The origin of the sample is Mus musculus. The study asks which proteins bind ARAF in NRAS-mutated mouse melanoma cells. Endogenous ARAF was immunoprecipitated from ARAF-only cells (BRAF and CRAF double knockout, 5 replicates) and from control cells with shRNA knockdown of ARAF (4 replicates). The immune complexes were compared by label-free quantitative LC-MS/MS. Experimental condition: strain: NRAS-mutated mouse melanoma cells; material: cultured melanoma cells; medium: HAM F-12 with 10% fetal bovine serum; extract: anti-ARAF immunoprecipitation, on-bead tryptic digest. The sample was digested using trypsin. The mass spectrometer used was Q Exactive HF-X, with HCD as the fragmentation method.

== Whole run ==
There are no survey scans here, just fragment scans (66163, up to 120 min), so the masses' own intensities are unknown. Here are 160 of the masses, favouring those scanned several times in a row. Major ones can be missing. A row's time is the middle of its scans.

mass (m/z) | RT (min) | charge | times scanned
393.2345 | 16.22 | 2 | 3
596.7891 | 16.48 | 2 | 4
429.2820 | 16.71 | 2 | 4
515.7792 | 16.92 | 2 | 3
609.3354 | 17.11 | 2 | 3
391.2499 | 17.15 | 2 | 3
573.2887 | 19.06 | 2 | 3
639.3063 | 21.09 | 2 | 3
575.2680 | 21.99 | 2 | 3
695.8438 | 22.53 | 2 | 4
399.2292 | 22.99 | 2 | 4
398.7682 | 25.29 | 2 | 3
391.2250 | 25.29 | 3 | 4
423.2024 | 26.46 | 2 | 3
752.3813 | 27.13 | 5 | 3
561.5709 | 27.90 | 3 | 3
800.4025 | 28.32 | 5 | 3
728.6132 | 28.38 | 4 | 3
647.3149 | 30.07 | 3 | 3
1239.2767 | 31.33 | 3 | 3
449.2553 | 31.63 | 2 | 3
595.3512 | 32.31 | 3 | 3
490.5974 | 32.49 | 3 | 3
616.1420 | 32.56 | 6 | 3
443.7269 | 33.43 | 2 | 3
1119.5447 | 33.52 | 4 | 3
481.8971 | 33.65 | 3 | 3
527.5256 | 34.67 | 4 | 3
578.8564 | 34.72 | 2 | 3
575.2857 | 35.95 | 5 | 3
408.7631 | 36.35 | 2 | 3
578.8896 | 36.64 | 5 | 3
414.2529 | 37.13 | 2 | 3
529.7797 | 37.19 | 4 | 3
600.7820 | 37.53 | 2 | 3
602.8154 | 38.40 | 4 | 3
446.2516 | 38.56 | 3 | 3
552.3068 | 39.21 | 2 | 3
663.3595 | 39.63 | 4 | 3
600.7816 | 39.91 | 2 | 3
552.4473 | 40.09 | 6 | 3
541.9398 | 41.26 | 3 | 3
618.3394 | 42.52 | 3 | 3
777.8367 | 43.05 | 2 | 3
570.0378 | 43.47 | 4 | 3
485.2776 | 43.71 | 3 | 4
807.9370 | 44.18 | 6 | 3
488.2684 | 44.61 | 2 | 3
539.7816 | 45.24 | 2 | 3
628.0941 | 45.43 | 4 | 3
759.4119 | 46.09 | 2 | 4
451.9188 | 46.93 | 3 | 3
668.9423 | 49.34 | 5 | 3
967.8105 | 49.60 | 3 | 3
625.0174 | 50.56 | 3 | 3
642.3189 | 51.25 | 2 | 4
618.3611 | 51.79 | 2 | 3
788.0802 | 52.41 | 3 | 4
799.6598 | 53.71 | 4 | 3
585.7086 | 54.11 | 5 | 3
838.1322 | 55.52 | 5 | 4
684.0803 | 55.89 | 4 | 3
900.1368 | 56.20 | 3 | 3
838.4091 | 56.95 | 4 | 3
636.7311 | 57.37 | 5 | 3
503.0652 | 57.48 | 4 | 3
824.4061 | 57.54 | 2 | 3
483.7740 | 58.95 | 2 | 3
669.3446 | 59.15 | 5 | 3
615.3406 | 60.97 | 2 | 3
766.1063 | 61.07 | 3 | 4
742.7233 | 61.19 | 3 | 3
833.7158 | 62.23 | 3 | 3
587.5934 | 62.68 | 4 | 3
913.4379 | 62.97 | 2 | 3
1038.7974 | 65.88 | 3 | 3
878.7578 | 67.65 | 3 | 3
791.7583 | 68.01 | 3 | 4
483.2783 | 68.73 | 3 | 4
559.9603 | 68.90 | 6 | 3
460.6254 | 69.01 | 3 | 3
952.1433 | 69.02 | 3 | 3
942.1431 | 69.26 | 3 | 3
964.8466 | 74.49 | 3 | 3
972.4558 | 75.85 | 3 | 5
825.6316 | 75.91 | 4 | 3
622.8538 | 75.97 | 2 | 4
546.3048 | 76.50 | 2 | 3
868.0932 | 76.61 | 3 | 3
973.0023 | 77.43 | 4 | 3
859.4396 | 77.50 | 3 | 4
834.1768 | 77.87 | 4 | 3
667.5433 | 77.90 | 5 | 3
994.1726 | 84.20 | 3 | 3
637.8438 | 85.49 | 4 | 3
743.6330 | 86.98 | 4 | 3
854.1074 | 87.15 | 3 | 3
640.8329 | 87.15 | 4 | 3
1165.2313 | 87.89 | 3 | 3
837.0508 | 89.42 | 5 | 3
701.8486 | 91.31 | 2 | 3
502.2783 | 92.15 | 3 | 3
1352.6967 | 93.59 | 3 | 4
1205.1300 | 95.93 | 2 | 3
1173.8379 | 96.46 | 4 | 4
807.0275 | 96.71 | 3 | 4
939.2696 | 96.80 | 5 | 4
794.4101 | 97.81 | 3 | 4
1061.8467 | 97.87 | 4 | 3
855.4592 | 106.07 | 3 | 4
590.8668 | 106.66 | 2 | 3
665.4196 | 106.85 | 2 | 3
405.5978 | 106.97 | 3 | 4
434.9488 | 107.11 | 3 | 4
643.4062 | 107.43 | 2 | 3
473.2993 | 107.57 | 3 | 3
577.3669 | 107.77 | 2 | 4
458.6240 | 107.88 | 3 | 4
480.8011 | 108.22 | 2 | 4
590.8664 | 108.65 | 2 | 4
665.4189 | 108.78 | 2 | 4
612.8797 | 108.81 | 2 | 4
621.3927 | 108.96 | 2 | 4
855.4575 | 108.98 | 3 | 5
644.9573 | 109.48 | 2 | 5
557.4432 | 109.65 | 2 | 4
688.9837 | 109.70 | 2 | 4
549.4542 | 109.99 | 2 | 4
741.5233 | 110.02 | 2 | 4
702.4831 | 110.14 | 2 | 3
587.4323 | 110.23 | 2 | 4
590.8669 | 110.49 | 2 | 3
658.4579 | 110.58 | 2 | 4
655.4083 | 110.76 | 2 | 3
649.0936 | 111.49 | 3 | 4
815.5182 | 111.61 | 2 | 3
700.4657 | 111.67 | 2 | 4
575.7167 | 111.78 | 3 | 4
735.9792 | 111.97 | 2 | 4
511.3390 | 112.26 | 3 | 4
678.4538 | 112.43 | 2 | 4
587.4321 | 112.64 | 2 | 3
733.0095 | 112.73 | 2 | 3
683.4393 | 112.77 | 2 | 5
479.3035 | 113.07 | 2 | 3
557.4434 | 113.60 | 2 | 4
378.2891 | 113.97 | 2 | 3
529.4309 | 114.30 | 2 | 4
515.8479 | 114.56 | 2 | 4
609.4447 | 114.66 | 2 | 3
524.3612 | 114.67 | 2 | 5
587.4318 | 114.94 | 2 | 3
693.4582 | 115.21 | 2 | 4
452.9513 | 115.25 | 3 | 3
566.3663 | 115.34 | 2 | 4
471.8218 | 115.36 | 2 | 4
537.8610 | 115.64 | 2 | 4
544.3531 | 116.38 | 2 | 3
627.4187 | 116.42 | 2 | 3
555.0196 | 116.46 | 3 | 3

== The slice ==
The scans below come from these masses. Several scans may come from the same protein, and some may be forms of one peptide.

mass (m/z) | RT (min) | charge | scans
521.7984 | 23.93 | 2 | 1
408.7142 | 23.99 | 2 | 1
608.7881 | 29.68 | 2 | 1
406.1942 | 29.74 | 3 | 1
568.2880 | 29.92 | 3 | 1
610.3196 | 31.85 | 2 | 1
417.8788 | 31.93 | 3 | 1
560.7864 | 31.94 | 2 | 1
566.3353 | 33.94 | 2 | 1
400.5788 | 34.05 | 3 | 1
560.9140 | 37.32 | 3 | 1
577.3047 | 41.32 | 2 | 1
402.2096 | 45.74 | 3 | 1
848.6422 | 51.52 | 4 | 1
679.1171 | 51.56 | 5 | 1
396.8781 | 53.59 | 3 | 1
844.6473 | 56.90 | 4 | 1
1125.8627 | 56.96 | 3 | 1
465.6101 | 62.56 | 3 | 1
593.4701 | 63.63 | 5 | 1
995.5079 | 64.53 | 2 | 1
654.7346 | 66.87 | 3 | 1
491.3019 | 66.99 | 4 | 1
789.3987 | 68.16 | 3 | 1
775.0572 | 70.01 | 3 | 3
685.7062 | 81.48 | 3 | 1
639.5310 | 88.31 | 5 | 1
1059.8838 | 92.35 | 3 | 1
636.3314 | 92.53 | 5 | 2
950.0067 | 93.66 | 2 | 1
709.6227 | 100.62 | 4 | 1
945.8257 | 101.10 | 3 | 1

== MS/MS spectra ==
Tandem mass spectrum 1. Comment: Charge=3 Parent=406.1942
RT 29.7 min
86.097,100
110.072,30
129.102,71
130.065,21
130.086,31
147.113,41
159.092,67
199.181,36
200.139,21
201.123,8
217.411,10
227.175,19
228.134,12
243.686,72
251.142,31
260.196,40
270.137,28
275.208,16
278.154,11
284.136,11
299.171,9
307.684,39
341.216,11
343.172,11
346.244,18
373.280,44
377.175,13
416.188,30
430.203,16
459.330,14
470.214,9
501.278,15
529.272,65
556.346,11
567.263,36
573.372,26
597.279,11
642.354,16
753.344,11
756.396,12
Rank 1: RGESHWWMK, probability 0.99
Fragment annotation: 147.11 y1 | 278.15 y2 | 343.17 b3 | 430.20 b4 | 567.26 b5 | 284.14 b5^2 | 753.34 b6 | 377.18 b6^2 | 470.21 b7^2 | 129.10 y1-H2O | 130.09 y1-NH3 | 110.07 Imm-H | 159.09 Imm-W
Likely interfering peptide: SGRDLINLAKK [z=3] - 275.21 y2 | 346.24 y3 | 416.19 b4 | 459.33 y4 | 529.27 b5 | 573.37 y5 | 642.35 b6 | 756.40 b7

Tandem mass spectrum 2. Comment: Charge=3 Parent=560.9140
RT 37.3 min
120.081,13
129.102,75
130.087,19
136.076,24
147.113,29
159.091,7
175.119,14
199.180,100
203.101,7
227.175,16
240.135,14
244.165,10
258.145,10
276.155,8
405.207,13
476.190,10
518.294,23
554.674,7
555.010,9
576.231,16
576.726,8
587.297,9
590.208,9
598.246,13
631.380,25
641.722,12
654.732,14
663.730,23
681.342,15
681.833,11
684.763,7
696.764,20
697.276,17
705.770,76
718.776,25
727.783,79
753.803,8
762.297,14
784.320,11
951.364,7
Rank 1: LISGDAEPTPEQEEK and a calcium ion in place of two protons (+37.947 Da), position not fixed by the fragments, probability 0.40; or something else, probability 0.60
Fragment annotation: 147.11 y1 | 276.16 y2 | 203.10 y3^2 | 598.25 y10^2 | 727.78 y13^2 | 784.32 y14^2 | 227.18 b2 | 129.10 y1-H2O | 130.09 y1-NH3 | 258.15 y2-H2O | 718.78 y13-H2O^2 | 199.18 a2

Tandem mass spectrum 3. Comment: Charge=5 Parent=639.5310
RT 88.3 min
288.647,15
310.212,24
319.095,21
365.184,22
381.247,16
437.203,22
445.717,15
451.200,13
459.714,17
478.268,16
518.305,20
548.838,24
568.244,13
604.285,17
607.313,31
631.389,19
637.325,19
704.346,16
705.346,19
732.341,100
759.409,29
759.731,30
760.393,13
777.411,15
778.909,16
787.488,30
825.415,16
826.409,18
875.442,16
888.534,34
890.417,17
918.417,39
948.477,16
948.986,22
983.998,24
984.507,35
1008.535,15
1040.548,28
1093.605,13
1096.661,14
Rank 1: GERNFQWPVLAFVIQHHDLEGLEIAM[Oxidation]K, probability 0.90
Fragment annotation: 365.18 y3 | 478.27 y4 | 607.31 y5 | 777.41 y7 | 825.42 y14^2 | 948.48 y16^2 | 984.00 y17^2 | 1040.55 y18^2 | 759.41 y20^3 | 604.29 b5 | 732.34 b6 | 918.42 b7 | 459.71 b7^2 | 760.39 y7-NH3 | 451.20 b7-NH3^2 | 704.35 a6 | 310.21 int PVL | 381.25 int PVLA | 948.99 y16^2 iso1 | 984.51 y17^2 iso1

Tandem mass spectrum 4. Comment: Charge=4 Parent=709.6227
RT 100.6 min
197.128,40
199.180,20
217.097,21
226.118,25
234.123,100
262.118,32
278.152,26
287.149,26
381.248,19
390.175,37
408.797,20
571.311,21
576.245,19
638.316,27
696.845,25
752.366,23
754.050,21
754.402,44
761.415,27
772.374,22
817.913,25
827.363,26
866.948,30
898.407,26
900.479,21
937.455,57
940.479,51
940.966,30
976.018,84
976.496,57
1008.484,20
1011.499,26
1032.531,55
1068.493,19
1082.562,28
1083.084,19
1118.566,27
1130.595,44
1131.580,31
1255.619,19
Rank 1: NFQWPVLAFVIQHHDLEGLEIAMK, probability 0.99
Fragment annotation: 278.15 y2 | 761.42 y7 | 1118.57 y10 | 1255.62 y11 | 696.85 y12^2 | 866.95 y15^2 | 940.48 y16^2 | 976.02 y17^2 | 1032.53 y18^2 | 1130.60 y20^2 | 262.12 b2 | 390.18 b3 | 576.25 b4 | 772.37 b6 | 287.15 y5-H2O^2 | 752.37 y13-NH3^2 | 234.12 a2 | 197.13 int PV | 381.25 int PVLA

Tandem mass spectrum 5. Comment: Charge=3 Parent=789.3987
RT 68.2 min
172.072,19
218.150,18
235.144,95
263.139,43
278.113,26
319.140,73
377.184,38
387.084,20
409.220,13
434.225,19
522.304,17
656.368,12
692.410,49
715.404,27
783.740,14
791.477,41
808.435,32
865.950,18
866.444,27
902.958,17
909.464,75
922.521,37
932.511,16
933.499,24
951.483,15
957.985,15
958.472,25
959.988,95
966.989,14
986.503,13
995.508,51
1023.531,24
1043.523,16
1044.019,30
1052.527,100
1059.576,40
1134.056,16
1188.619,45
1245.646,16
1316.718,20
Rank 1: VYNATSDADLKEHMVGIIFSR, probability 0.99
Fragment annotation: 409.22 y3 | 522.30 y4 | 692.41 y6 | 791.48 y7 | 922.52 y8 | 1059.58 y9 | 1188.62 y10 | 1316.72 y11 | 715.40 y12^2 | 808.44 y14^2 | 865.95 y15^2 | 909.46 y16^2 | 959.99 y17^2 | 995.51 y18^2 | 1052.53 y19^2 | 1134.06 y20^2 | 263.14 b2 | 377.18 b3 | 951.48 y17-NH3^2 | 986.50 y18-H2O^2 | 1043.52 y19-H2O^2 | 1044.02 b19-H2O^2 | 235.14 a2 | 278.11 int YN | 866.44 y15^2 iso1

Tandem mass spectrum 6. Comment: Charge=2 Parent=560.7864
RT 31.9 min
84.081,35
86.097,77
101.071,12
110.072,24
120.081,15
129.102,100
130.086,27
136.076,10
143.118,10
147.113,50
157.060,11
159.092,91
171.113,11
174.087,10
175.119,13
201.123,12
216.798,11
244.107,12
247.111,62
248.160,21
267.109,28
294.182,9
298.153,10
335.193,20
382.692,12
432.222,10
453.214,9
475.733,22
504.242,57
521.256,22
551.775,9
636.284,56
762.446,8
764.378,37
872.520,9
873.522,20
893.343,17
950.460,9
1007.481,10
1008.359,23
Rank 1: LGWKDGESTK, probability 0.99
Fragment annotation: 147.11 y1 | 248.16 y2 | 335.19 y3 | 521.26 y5 | 636.28 y6 | 764.38 y7 | 382.69 y7^2 | 950.46 y8 | 475.73 y8^2 | 1007.48 y9 | 504.24 y9^2 | 171.11 b2 | 129.10 y1-H2O | 130.09 y1-NH3 | 143.12 a2 | 551.78 parent-H2O^2 | 244.11 int GW | 84.08 Imm-K-NH3 | 86.10 Imm-L/I | 159.09 Imm-W

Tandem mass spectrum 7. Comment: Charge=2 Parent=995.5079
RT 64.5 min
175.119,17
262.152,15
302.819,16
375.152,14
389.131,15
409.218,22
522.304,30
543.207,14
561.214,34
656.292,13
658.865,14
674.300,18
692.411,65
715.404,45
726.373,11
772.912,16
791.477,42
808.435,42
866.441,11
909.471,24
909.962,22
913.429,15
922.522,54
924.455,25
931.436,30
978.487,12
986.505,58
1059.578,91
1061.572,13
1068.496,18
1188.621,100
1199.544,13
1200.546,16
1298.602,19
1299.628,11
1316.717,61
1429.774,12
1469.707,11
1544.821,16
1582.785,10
Compared with scan 5, this peptide measures about 376.17 Da lighter. Shared peaks include scan 5's y7, y8, y9, y10, y11, y12^2, y14^2 and y16^2.
Rank 1: ATSDADLKEHMVGIIFSR, probability 0.99
Fragment annotation: 175.12 y1 | 262.15 y2 | 409.22 y3 | 522.30 y4 | 692.41 y6 | 791.48 y7 | 922.52 y8 | 1059.58 y9 | 1188.62 y10 | 1316.72 y11 | 658.87 y11^2 | 715.40 y12^2 | 1544.82 y13 | 772.91 y13^2 | 808.44 y14^2 | 909.47 y16^2 | 375.15 b4 | 561.21 b6 | 674.30 b7 | 931.44 b9 | 1068.50 b10 | 1199.54 b11 | 1298.60 b12 | 543.21 b6-H2O | 656.29 b7-H2O | 913.43 b9-H2O | 986.51 parent-H2O^2 | 389.13 int SDAD | 1200.55 b11 iso1

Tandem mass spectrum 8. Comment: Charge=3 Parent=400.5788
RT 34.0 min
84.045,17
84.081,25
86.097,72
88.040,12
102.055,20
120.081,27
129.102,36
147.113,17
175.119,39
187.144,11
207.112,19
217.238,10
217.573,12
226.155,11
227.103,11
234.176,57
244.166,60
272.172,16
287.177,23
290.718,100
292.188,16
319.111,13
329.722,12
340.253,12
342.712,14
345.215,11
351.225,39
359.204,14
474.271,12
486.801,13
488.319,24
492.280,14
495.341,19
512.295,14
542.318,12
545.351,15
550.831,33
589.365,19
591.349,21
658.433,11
Rank 1: VQRQVTSLLR, probability 0.99
Fragment annotation: 175.12 y1 | 488.32 y4 | 589.37 y5 | 486.80 y8^2 | 550.83 y9^2 | 512.30 b4 | 542.32 y9-NH3^2 | 84.05 Imm-Q-NH3 | 86.10 Imm-L/I

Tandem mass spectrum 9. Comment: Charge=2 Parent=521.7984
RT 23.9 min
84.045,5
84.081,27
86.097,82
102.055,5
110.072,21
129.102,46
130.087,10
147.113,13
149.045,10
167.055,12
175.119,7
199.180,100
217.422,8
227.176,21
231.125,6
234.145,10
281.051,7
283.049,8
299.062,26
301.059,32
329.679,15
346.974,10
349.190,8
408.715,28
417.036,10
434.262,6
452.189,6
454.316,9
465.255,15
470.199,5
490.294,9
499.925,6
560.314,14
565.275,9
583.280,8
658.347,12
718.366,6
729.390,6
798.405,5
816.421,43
Rank 1: LISAHSSLSK, probability 0.99
Fragment annotation: 147.11 y1 | 234.15 y2 | 434.26 y4 | 658.35 y6 | 329.68 y6^2 | 729.39 y7 | 816.42 y8 | 408.72 y8^2 | 465.26 y9^2 | 227.18 b2 | 129.10 y1-H2O | 130.09 y1-NH3 | 798.41 y8-H2O | 199.18 a2 | 84.08 Imm-K-NH3 | 86.10 Imm-L/I | 110.07 Imm-H

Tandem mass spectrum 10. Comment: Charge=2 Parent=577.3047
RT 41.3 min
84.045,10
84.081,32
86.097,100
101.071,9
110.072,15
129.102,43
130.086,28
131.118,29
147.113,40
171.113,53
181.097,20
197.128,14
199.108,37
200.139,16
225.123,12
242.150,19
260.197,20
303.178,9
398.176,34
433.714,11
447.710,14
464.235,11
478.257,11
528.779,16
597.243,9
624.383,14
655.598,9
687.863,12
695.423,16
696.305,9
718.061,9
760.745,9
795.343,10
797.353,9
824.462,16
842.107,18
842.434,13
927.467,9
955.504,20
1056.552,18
Rank 1: PTMEAHQVIK, probability 0.99
Fragment annotation: 147.11 y1 | 260.20 y2 | 624.38 y5 | 695.42 y6 | 824.46 y7 | 955.50 y8 | 478.26 y8^2 | 1056.55 y9 | 528.78 y9^2 | 199.11 b2 | 795.34 b7 | 398.18 b7^2 | 447.71 b8^2 | 129.10 y1-H2O | 130.09 y1-NH3 | 181.10 b2-H2O | 171.11 a2 | 84.05 Imm-E-H2O | 84.08 Imm-K-NH3 | 86.10 Imm-L/I | 101.07 Imm-Q | 110.07 Imm-H

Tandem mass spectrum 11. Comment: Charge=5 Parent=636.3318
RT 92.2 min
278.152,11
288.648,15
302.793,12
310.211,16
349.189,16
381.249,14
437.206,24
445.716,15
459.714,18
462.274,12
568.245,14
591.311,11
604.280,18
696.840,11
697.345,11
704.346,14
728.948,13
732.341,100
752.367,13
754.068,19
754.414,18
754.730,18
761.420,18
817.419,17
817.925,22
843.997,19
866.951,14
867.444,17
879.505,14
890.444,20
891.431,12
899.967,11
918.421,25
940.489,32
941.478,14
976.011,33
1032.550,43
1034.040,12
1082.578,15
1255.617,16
Against scan 3, the neutral mass is about 16.00 Da lighter. The peaks in common include that scan's b5, b6, b7 and b7^2. Moved by the same mass, divided by the ion's charge: that scan's y3 to 349.19, y4 to 462.27, y5 to 591.31, y7 to 761.42, y14^2 to 817.42.
Rank 1: GERNFQWPVLAFVIQHHDLEGLEIAMK, probability 0.99
Fragment annotation: 278.15 y2 | 349.19 y3 | 462.27 y4 | 591.31 y5 | 761.42 y7 | 1255.62 y11 | 696.84 y12^2 | 817.42 y14^2 | 866.95 y15^2 | 940.49 y16^2 | 976.01 y17^2 | 1032.55 y18^2 | 754.07 y20^3 | 604.28 b5 | 732.34 b6 | 918.42 b7 | 459.71 b7^2 | 752.37 y13-NH3^2 | 704.35 a6 | 310.21 int PVL | 381.25 int PVLA | 697.35 y12^2 iso1 | 817.93 y14^2 iso1

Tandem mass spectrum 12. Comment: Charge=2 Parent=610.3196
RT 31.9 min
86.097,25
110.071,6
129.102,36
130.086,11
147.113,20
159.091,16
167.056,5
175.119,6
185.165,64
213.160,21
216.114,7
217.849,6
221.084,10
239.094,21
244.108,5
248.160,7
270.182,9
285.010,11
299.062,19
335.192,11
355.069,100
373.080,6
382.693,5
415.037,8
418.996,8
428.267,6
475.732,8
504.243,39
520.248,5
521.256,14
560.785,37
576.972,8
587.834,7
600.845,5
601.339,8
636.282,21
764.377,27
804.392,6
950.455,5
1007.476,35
Relative to scan 6, the neutral mass is about 99.07 Da heavier. The peaks in common include that scan's y5, y6, y7, y7^2, y8, y8^2, y9 and y9^2. Shifted by that mass: scan 6's b2 to 270.18 (b3 here).
Rank 1: VLGWKDGESTK, probability 0.99
Fragment annotation: 147.11 y1 | 248.16 y2 | 335.19 y3 | 521.26 y5 | 636.28 y6 | 764.38 y7 | 382.69 y7^2 | 950.46 y8 | 475.73 y8^2 | 1007.48 y9 | 504.24 y9^2 | 560.79 y10^2 | 213.16 b2 | 270.18 b3 | 129.10 y1-H2O | 130.09 y1-NH3 | 185.17 a2 | 216.11 int GW-CO | 244.11 int GW | 86.10 Imm-L/I | 159.09 Imm-W

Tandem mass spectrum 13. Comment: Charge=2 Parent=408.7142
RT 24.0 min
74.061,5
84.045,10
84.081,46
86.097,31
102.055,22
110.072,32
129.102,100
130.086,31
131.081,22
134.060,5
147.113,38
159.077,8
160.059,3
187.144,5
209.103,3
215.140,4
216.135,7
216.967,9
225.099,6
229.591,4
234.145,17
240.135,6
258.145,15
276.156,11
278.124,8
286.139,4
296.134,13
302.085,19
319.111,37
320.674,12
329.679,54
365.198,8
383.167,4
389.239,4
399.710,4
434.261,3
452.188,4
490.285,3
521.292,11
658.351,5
Compared with scan 9, this peptide measures about 226.17 Da lighter. Recurring here: scan 9's y1, y2, y4, y6 and y6^2.
Rank 1: SAHSSLSK, probability 0.99
Fragment annotation: 147.11 y1 | 234.15 y2 | 434.26 y4 | 521.29 y5 | 658.35 y6 | 329.68 y6^2 | 365.20 y7^2 | 159.08 b2 | 296.13 b3 | 383.17 b4 | 129.10 y1-H2O | 130.09 y1-NH3 | 216.14 y2-H2O | 320.67 y6-H2O^2 | 278.12 b3-H2O | 452.19 b5-H2O | 131.08 a2 | 399.71 parent-H2O^2 | 209.10 int AH | 225.10 int HS | 84.08 Imm-K-NH3 | 86.10 Imm-L/I | 110.07 Imm-H

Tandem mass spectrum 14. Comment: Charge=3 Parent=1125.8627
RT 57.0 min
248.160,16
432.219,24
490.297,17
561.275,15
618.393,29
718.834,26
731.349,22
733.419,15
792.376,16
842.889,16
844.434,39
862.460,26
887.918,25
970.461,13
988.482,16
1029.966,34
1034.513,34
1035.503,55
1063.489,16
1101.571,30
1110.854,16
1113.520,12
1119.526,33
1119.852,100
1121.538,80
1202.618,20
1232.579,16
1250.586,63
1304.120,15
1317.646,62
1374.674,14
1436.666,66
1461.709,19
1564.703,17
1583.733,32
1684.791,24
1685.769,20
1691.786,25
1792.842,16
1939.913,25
Rank 1: TSSRPAMIGSLTDGSTETFWESGDEDKNKTK, probability 0.99
Fragment annotation: 248.16 y2 | 490.30 y4 | 618.39 y5 | 733.42 y6 | 862.46 y7 | 1034.51 y9 | 1121.54 y10 | 561.28 y10^2 | 1250.59 y11 | 1436.67 y12 | 718.83 y12^2 | 1583.73 y13 | 792.38 y13^2 | 1684.79 y14 | 842.89 y14^2 | 1029.97 y18^2 | 432.22 b4 | 731.35 b7 | 844.43 b8 | 988.48 b10 | 1101.57 b11 | 1202.62 b12 | 1317.65 b13 | 1374.67 b14 | 1461.71 b15 | 1691.79 b17 | 1792.84 b18 | 1939.91 b19 | 970.46 b19^2 | 1063.49 b20^2 | 1564.70 b29^2 | 1232.58 y11-H2O | 887.92 b18-H2O^2 | 1119.85 parent-H2O^3

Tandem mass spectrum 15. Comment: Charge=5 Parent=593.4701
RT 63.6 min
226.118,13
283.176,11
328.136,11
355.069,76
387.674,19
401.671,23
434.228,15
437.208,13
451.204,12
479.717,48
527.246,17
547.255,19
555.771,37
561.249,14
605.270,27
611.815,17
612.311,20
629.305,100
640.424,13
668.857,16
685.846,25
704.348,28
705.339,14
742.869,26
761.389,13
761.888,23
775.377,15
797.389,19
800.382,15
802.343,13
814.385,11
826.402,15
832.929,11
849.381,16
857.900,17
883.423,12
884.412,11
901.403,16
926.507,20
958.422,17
Rank 1: HHHENFVGYQDDNLFQDEMRYLR, probability 0.99
Fragment annotation: 434.23 y6^2 | 555.77 y8^2 | 629.31 y9^2 | 685.85 y10^2 | 742.87 y11^2 | 800.38 y12^2 | 857.90 y13^2 | 328.14 b5^2 | 802.34 b6 | 401.67 b6^2 | 901.40 b7 | 451.20 b7^2 | 958.42 b8 | 479.72 b8^2 | 561.25 b9^2 | 547.26 y8-NH3^2 | 849.38 y13-NH3^2

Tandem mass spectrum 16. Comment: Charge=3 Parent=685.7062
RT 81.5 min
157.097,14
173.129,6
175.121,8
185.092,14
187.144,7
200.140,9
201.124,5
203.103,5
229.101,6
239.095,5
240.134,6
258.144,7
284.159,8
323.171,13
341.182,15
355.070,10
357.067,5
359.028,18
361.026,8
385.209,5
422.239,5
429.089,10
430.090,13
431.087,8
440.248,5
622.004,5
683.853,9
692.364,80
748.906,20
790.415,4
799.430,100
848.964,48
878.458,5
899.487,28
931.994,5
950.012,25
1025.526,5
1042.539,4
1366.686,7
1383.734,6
Rank 1: GVTTVTLPMIFNSSYLRR, probability 0.90
Fragment annotation: 175.12 y1 | 1042.54 y8 | 692.36 y11^2 | 748.91 y12^2 | 799.43 y13^2 | 848.96 y14^2 | 899.49 y15^2 | 950.01 y16^2 | 157.10 b2 | 258.14 b3 | 1025.53 y8-NH3 | 1366.69 y11-NH3 | 683.85 y11-NH3^2 | 240.13 b3-H2O | 341.18 b4-H2O | 440.25 b5-H2O | 931.99 b17-H2O^2 | 173.13 int VT-CO | 185.09 int TT-H2O | 201.12 int VT | 203.10 int TT | 229.10 int PM

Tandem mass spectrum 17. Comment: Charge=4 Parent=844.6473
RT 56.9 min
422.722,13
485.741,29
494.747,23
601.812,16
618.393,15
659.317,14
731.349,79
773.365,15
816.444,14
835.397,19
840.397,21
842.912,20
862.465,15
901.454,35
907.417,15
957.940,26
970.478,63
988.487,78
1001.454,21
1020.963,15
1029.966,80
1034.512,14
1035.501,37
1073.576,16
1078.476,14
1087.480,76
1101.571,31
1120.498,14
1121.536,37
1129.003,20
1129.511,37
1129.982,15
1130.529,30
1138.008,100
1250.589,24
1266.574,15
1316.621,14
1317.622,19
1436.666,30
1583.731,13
The same neutral mass as scan 14, in a different charge state and at about the same time. Recurring here: scan 14's y5, y7, y9, y10, y11, y12, y13 and y18^2.
Rank 1: TSSRPAMIGSLTDGSTETFWESGDEDKNKTK, probability 0.99
Fragment annotation: 618.39 y5 | 862.47 y7 | 1034.51 y9 | 1121.54 y10 | 1250.59 y11 | 1436.67 y12 | 1583.73 y13 | 907.42 y15^2 | 957.94 y16^2 | 1001.45 y17^2 | 1029.97 y18^2 | 1087.48 y19^2 | 1138.01 y20^2 | 1266.57 y23^2 | 731.35 b7 | 422.72 b8^2 | 901.45 b9 | 988.49 b10 | 494.75 b10^2 | 1101.57 b11 | 601.81 b12^2 | 1020.96 y18-H2O^2 | 1078.48 y19-H2O^2 | 1129.00 y20-H2O^2 | 970.48 b10-H2O | 485.74 b10-H2O^2 | 773.37 b16-NH3^2 | 1073.58 a11 | 840.40 parent-NH3^4 | 1129.51 y20-H2O^2 iso1

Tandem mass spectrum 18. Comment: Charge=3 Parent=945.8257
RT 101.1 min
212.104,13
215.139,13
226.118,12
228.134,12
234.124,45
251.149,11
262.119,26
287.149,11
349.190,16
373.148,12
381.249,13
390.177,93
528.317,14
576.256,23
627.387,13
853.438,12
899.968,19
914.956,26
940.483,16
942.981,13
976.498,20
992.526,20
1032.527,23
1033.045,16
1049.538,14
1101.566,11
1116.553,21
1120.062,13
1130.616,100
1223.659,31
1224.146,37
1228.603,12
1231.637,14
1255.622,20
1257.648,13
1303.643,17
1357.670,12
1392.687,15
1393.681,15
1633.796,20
The same neutral mass as scan 4, in a different charge state and at about the same time. The peaks in common include scan 4's b2, b3, b4, y11, y16^2 and y20^2.
Rank 1: NFQWPVLAFVIQHHDLEGLEIAMK, probability 0.90
Fragment annotation: 349.19 y3 | 1255.62 y11 | 1392.69 y12 | 940.48 y16^2 | 1130.62 y20^2 | 1223.66 y21^2 | 262.12 b2 | 390.18 b3 | 576.26 b4 | 1101.57 y10-NH3 | 373.15 b3-NH3 | 234.12 a2 | 381.25 int PVLA | 528.32 int PVLAF | 627.39 int PVLAFV | 1393.68 y12 iso1

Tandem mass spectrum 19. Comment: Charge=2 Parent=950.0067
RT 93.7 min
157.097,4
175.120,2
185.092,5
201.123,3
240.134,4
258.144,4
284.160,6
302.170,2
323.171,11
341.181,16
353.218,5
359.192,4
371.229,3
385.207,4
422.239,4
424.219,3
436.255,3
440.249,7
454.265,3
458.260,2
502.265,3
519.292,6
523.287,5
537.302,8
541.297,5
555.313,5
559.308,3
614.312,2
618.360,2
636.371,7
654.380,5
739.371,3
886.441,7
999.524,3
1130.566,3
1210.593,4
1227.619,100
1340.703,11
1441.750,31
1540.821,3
Relative to scan 16, this peptide measures about 156.10 Da lighter. Shared peaks include scan 16's b2, b3 and y1. Shifted by that mass, divided by the ion's charge: that scan's y8 to 886.44 (y7 here), y11^2 to 614.31 (y10^2 here).
Rank 1: GVTTVTLPMIFNSSYLR, probability 0.99
Fragment annotation: 175.12 y1 | 739.37 y6 | 886.44 y7 | 999.52 y8 | 1130.57 y9 | 1227.62 y10 | 614.31 y10^2 | 1340.70 y11 | 1441.75 y12 | 1540.82 y13 | 157.10 b2 | 258.14 b3 | 359.19 b4 | 458.26 b5 | 559.31 b6 | 1210.59 y10-NH3 | 240.13 b3-H2O | 341.18 b4-H2O | 440.25 b5-H2O | 541.30 b6-H2O | 654.38 b7-H2O | 201.12 int VT | 284.16 int VTT-H2O | 302.17 int VTT

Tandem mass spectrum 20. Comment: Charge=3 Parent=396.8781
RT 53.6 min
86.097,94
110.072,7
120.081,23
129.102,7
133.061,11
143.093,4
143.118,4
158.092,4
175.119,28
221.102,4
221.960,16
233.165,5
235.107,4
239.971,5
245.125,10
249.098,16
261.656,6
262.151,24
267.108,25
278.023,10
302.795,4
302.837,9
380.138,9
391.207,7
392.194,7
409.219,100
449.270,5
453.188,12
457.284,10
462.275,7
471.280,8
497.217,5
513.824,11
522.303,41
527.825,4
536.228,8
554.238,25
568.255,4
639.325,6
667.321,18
Relative to scan 7, this peptide measures about 801.39 Da lighter. Recurring here: that scan's y1, y2, y3 and y4. Shifted by that mass: that scan's b10 to 267.11 (b2 here), b12 to 497.22 (b4 here).
Rank 1: EHMVGIIFSR, probability 0.99
Fragment annotation: 175.12 y1 | 262.15 y2 | 409.22 y3 | 522.30 y4 | 261.66 y4^2 | 267.11 b2 | 497.22 b4 | 554.24 b5 | 667.32 b6 | 158.09 y1-NH3 | 245.13 y2-NH3 | 391.21 y3-H2O | 392.19 y3-NH3 | 249.10 b2-H2O | 380.14 b3-H2O | 536.23 b5-H2O | 639.33 a6 | 235.11 int FS | 86.10 Imm-L/I | 110.07 Imm-H | 120.08 Imm-F

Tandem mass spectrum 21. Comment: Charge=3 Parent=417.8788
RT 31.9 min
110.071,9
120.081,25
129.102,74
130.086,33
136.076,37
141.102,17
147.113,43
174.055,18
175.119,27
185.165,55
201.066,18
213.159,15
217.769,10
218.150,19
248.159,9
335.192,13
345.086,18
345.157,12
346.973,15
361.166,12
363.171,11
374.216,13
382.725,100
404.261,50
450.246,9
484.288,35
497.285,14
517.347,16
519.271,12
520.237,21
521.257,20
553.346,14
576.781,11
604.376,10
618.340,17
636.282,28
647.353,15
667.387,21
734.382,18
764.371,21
Against scan 12, the neutral mass is about 31.99 Da heavier. The peaks in common include that scan's b2, y1, y2, y3, y5, y6 and y7. Shifted by that mass, divided by the ion's charge: that scan's y9^2 to 520.24, y10^2 to 576.78.
Rank 1: VLGW[Dioxidation]KDGESTK, probability 0.90
Fragment annotation: 147.11 y1 | 248.16 y2 | 335.19 y3 | 521.26 y5 | 636.28 y6 | 764.37 y7 | 520.24 y9^2 | 576.78 y10^2 | 213.16 b2 | 129.10 y1-H2O | 130.09 y1-NH3 | 185.17 a2

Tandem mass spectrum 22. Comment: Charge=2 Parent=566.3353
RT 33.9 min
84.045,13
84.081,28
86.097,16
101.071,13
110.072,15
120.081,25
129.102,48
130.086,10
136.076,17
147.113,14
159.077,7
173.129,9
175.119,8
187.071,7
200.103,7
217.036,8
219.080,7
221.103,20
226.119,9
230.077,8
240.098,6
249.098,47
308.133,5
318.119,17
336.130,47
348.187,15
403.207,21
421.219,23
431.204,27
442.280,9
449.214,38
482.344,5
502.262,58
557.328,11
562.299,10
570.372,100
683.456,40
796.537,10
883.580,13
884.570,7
Rank 1: [Gln->pyro-Glu]-QHSILPARVK, probability 0.99
Fragment annotation: 147.11 y1 | 570.37 y5 | 683.46 y6 | 796.54 y7 | 883.58 y8 | 249.10 b2 | 336.13 b3 | 449.21 b4 | 562.30 b5 | 129.10 y1-H2O | 130.09 y1-NH3 | 318.12 b3-H2O | 431.20 b4-H2O | 84.05 a1 | 221.10 a2 | 308.13 a3 | 421.22 a4 | 557.33 parent-H2O^2 | 84.08 Imm-K-NH3 | 86.10 Imm-L/I | 101.07 Imm-Q | 110.07 Imm-H

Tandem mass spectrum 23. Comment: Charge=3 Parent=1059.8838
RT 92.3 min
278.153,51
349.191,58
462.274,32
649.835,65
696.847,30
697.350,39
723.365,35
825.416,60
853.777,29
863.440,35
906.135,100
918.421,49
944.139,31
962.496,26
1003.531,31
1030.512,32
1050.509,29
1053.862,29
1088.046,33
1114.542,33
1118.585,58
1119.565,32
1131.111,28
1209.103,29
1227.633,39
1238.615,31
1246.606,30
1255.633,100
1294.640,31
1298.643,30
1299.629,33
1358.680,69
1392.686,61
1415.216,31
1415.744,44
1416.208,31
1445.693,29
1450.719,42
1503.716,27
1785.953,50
Same neutral mass as scan 11, in a different charge state and at about the same time. Recurring here: scan 11's b7, y2, y3, y4, y11 and y12^2.
Rank 1: GERNFQWPVLAFVIQHHDLEGLEIAMK, probability 0.99
Fragment annotation: 278.15 y2 | 349.19 y3 | 462.27 y4 | 1003.53 y9 | 1118.59 y10 | 1255.63 y11 | 1392.69 y12 | 696.85 y12^2 | 918.42 b7 | 1114.54 b9 | 1227.63 b10 | 1298.64 b11 | 649.84 b11^2 | 723.37 b12^2 | 1785.95 b15 | 1088.05 b18^2 | 1209.10 b20^2 | 1358.68 b23^2 | 1415.22 b24^2 | 1450.72 b25^2 | 1238.62 y11-NH3 | 1503.72 y13-NH3 | 1053.86 parent-H2O^3 | 697.35 y12^2 iso1

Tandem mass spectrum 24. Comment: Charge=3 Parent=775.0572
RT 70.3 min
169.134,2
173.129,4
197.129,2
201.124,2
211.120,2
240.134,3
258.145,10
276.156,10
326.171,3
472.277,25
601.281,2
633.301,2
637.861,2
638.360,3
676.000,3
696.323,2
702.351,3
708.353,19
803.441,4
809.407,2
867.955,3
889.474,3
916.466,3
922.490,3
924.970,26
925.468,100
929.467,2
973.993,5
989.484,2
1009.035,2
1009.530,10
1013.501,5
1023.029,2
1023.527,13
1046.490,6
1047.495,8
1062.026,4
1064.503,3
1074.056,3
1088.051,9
Rank 1: SLPPADISDIIHSTEKGDWNK, probability 0.90
Fragment annotation: 1064.50 y9 | 601.28 y10^2 | 1013.50 y18^2 | 676.00 y18^3 | 1062.03 y19^2 | 708.35 y19^3 | 201.12 b2 | 1009.53 b10 | 1046.49 y9-H2O | 173.13 a2

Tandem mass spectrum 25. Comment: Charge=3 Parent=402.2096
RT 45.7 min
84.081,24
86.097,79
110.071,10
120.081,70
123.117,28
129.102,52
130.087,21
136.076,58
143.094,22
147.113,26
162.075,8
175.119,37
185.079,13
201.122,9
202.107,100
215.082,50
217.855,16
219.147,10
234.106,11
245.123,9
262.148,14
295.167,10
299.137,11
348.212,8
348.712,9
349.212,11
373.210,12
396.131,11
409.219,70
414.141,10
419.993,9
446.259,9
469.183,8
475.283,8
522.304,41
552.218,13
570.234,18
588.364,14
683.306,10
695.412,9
Relative to scan 20, the neutral mass is about 15.99 Da heavier. Recurring here: scan 20's y1, y2, y3 and y4. Moved by the same mass: that scan's b5 to 570.23.
Rank 1: EHM[Oxidation]VGIIFSR, probability 0.99
Fragment annotation: 175.12 y1 | 262.15 y2 | 409.22 y3 | 522.30 y4 | 414.14 b3 | 570.23 b5 | 245.12 y2-NH3 | 396.13 b3-H2O | 552.22 b5-H2O | 86.10 Imm-L/I | 110.07 Imm-H | 120.08 Imm-F

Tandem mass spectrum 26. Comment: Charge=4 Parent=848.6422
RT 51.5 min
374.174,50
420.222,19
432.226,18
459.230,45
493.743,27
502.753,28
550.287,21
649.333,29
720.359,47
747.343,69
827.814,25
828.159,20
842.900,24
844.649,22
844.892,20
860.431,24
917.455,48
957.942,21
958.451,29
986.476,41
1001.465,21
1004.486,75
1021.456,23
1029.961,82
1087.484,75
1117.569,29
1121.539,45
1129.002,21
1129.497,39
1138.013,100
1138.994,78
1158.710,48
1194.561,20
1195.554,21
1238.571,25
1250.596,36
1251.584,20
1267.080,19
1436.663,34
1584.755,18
Against scan 14, the neutral mass is about 15.97 Da heavier. Shared peaks include that scan's b4, y10, y11, y12, y14^2 and y18^2. Moved by the same mass: that scan's b11 to 1117.57.
Rank 1: TSSRPAM[Oxidation]IGSLTDGSTETFWESGDEDKNKTK, probability 0.90
Fragment annotation: 1121.54 y10 | 1250.60 y11 | 1436.66 y12 | 842.90 y14^2 | 957.94 y16^2 | 1001.47 y17^2 | 1029.96 y18^2 | 1087.48 y19^2 | 1138.01 y20^2 | 1194.56 y21^2 | 432.23 b4 | 747.34 b7 | 374.17 b7^2 | 860.43 b8 | 917.46 b9 | 459.23 b9^2 | 1004.49 b10 | 502.75 b10^2 | 1117.57 b11 | 1021.46 y18-NH3^2 | 1129.00 y20-H2O^2 | 1129.50 y20-NH3^2 | 986.48 b10-H2O | 493.74 b10-H2O^2 | 550.29 b11-H2O^2 | 958.45 y16^2 iso1

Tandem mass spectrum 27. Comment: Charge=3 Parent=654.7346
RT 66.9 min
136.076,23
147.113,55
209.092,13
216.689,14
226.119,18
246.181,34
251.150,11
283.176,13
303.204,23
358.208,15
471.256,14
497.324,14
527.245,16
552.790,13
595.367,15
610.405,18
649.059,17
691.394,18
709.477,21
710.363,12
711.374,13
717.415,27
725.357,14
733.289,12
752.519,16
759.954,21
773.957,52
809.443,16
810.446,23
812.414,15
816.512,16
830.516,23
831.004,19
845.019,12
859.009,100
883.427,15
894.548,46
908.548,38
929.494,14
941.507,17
Rank 1: RVLPEVTPNRLASIIGVK, probability 0.90
Fragment annotation: 147.11 y1 | 246.18 y2 | 303.20 y3 | 717.42 b13^2 | 773.96 b14^2 | 859.01 b16^2 | 908.55 b17^2 | 894.55 y17-H2O^2 | 649.06 parent-NH3^3

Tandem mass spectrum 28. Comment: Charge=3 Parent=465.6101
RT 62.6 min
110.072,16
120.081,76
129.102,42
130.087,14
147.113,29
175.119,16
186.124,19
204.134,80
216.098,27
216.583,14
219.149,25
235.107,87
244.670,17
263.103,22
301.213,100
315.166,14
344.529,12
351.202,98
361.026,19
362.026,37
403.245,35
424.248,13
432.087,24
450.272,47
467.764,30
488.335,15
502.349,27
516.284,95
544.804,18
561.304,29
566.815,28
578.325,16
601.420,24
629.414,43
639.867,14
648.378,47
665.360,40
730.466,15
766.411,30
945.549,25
Rank 1: VFRLITSQVFGK, probability 0.99
Fragment annotation: 147.11 y1 | 204.13 y2 | 351.20 y3 | 450.27 y4 | 578.33 y5 | 665.36 y6 | 766.41 y7 | 648.38 y11^2 | 403.25 b3 | 629.41 b5 | 730.47 b6 | 945.55 b8 | 129.10 y1-H2O | 130.09 y1-NH3 | 186.12 y2-H2O | 561.30 y5-NH3 | 639.87 y11-NH3^2 | 219.15 a2 | 601.42 a5 | 216.10 int SQ | 315.17 int SQV | 120.08 Imm-F

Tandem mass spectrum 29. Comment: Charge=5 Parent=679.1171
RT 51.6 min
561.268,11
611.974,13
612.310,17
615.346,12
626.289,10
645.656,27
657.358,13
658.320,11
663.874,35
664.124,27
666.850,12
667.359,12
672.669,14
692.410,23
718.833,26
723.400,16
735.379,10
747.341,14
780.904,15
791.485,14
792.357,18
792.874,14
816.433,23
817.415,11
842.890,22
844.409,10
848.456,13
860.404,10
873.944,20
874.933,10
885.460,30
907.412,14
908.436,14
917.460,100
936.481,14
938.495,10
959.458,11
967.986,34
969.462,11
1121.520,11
Compared with scan 14, this peptide measures about 15.98 Da heavier. Shared peaks include scan 14's y10^2, y12^2 and y14^2. Moved by the same mass: that scan's b7 to 747.34.
Rank 1: TSSRPAM[Oxidation]IGSLTDGSTETFWESGDEDKNKTK, probability 0.60; or something else, probability 0.40
Fragment annotation: 561.27 y10^2 | 718.83 y12^2 | 842.89 y14^2 | 907.41 y15^2 | 747.34 b7 | 658.32 b13-H2O^2

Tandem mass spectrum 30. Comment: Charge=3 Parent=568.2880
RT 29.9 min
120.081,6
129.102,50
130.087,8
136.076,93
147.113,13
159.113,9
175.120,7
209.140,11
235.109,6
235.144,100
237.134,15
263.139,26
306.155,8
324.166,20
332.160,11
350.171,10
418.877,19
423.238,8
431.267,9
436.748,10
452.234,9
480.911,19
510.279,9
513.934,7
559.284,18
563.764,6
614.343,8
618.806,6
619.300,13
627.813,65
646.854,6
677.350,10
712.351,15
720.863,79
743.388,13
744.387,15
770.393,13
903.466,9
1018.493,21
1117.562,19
Rank 1: YVSVHVDNSRDLGNK, probability 0.99
Fragment annotation: 147.11 y1 | 903.47 y8 | 452.23 y8^2 | 1018.49 y9 | 1117.56 y10 | 559.28 y10^2 | 627.81 y11^2 | 677.35 y12^2 | 720.86 y13^2 | 480.91 y13^3 | 770.39 y14^2 | 513.93 y14^3 | 263.14 b2 | 350.17 b3 | 129.10 y1-H2O | 130.09 y1-NH3 | 618.81 y11-H2O^2 | 619.30 y11-NH3^2 | 712.35 y13-NH3^2 | 332.16 b3-H2O | 235.14 a2 | 209.14 int VH-CO | 237.13 int VH | 306.16 int SVH-H2O | 324.17 int SVH | 423.24 int VSVH | 136.08 Imm-Y

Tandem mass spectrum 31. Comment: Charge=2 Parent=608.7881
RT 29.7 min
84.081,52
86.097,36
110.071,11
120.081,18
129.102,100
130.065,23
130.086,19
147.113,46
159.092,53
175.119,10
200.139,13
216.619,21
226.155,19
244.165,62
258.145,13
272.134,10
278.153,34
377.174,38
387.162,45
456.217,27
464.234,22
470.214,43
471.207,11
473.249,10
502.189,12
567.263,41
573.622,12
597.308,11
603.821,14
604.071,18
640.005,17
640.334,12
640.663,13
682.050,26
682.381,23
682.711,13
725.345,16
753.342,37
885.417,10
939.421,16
The same neutral mass as scan 1, in a different charge state and at about the same time. The peaks in common include that scan's b5, b6, b6^2, b7^2, y1 and y2.
Rank 1: RGESHWWMK, probability 0.99
Fragment annotation: 147.11 y1 | 278.15 y2 | 464.23 y3 | 567.26 b5 | 753.34 b6 | 377.17 b6^2 | 939.42 b7 | 470.21 b7^2 | 129.10 y1-H2O | 130.09 y1-NH3 | 725.35 a6 | 84.08 Imm-K-NH3 | 110.07 Imm-H | 159.09 Imm-W

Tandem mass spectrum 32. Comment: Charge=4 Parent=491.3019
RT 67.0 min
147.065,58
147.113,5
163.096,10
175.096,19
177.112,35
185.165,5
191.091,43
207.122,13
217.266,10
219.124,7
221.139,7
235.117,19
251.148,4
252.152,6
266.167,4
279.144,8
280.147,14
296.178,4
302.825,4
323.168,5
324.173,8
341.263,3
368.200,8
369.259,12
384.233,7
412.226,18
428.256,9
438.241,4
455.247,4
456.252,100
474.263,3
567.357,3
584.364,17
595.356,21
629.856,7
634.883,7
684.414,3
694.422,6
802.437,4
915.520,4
Rank 1: RVLPEVTPNRLASIIGVK, probability 0.90
Fragment annotation: 147.11 y1 | 584.36 y11^2 | 634.88 y12^2 | 684.41 y13^2 | 369.26 b3 | 595.36 b5 | 694.42 b6 | 629.86 b11-NH3^2 | 341.26 a3 | 567.36 a5

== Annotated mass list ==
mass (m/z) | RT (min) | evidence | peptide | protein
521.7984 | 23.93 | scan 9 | LISAHSSLSK | Mycbp2
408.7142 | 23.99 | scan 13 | SAHSSLSK | Mycbp2
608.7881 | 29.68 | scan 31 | RGESHWWMK | Mycbp2
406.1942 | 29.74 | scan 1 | RGESHWWMK | Mycbp2
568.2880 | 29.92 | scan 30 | YVSVHVDNSRDLGNK | Mycbp2
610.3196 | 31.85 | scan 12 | VLGWKDGESTK | Mycbp2
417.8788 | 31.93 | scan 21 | VLGW[Dioxidation]KDGESTK | Mycbp2
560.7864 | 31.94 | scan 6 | LGWKDGESTK | Mycbp2
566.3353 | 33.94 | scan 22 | [Gln->pyro-Glu]-QHSILPARVK | Mycbp2
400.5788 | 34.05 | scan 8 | VQRQVTSLLR | Mycbp2
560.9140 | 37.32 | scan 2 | LISGDAEPTPEQEEK with a calcium ion in place of two protons (+37.947 Da); the site is not settled (only a guess) | Mycbp2, if the peptide is right
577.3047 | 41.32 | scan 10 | PTMEAHQVIK | Mycbp2
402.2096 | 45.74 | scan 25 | EHM[Oxidation]VGIIFSR | Mycbp2
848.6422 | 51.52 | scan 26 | TSSRPAM[Oxidation]IGSLTDGSTETFWESGDEDKNKTK | Mycbp2
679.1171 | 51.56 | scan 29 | TSSRPAM[Oxidation]IGSLTDGSTETFWESGDEDKNKTK (uncertain) | Mycbp2, if the peptide is right
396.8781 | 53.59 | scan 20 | EHMVGIIFSR | Mycbp2
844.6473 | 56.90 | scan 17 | TSSRPAMIGSLTDGSTETFWESGDEDKNKTK | Mycbp2
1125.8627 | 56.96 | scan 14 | TSSRPAMIGSLTDGSTETFWESGDEDKNKTK | Mycbp2
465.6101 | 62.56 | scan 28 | VFRLITSQVFGK | Mycbp2
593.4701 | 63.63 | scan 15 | HHHENFVGYQDDNLFQDEMRYLR | Mycbp2
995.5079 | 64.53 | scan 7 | ATSDADLKEHMVGIIFSR | Mycbp2
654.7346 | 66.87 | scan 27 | RVLPEVTPNRLASIIGVK | Mycbp2
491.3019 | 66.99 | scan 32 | RVLPEVTPNRLASIIGVK | Mycbp2
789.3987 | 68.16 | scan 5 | VYNATSDADLKEHMVGIIFSR | Mycbp2
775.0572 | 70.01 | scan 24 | SLPPADISDIIHSTEKGDWNK | Mycbp2
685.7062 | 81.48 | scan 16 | GVTTVTLPMIFNSSYLRR | Mycbp2
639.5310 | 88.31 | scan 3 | GERNFQWPVLAFVIQHHDLEGLEIAM[Oxidation]K | Mycbp2
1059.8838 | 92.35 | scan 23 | GERNFQWPVLAFVIQHHDLEGLEIAMK | Mycbp2
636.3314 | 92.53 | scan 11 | GERNFQWPVLAFVIQHHDLEGLEIAMK | Mycbp2
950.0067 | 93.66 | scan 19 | GVTTVTLPMIFNSSYLR | Mycbp2
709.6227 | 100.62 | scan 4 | NFQWPVLAFVIQHHDLEGLEIAMK | Mycbp2
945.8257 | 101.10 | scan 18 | NFQWPVLAFVIQHHDLEGLEIAMK | Mycbp2

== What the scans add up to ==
- Scans 1, 3, 4, 5, 6, 7, 8, 9, 10, 11, 12, 13, 14, 15, 16, 17, 18, 19, 20, 21, 22, 23, 24, 25, 26, 27, 28, 30, 31 and 32: 21 peptides of E3 ubiquitin-protein ligase MYCBP2 (Mycbp2, Q7TPH6). These scans cover residues 3408-3417, 3473-3495, 3559-3568, 3596-3632, 3821-3851, 3865-3879, 3940-3950, 3972-3983, 4010-4030, 4125-4173 and 4210-4235 of its 4749 residues. Scans 2 and 29 may belong here too.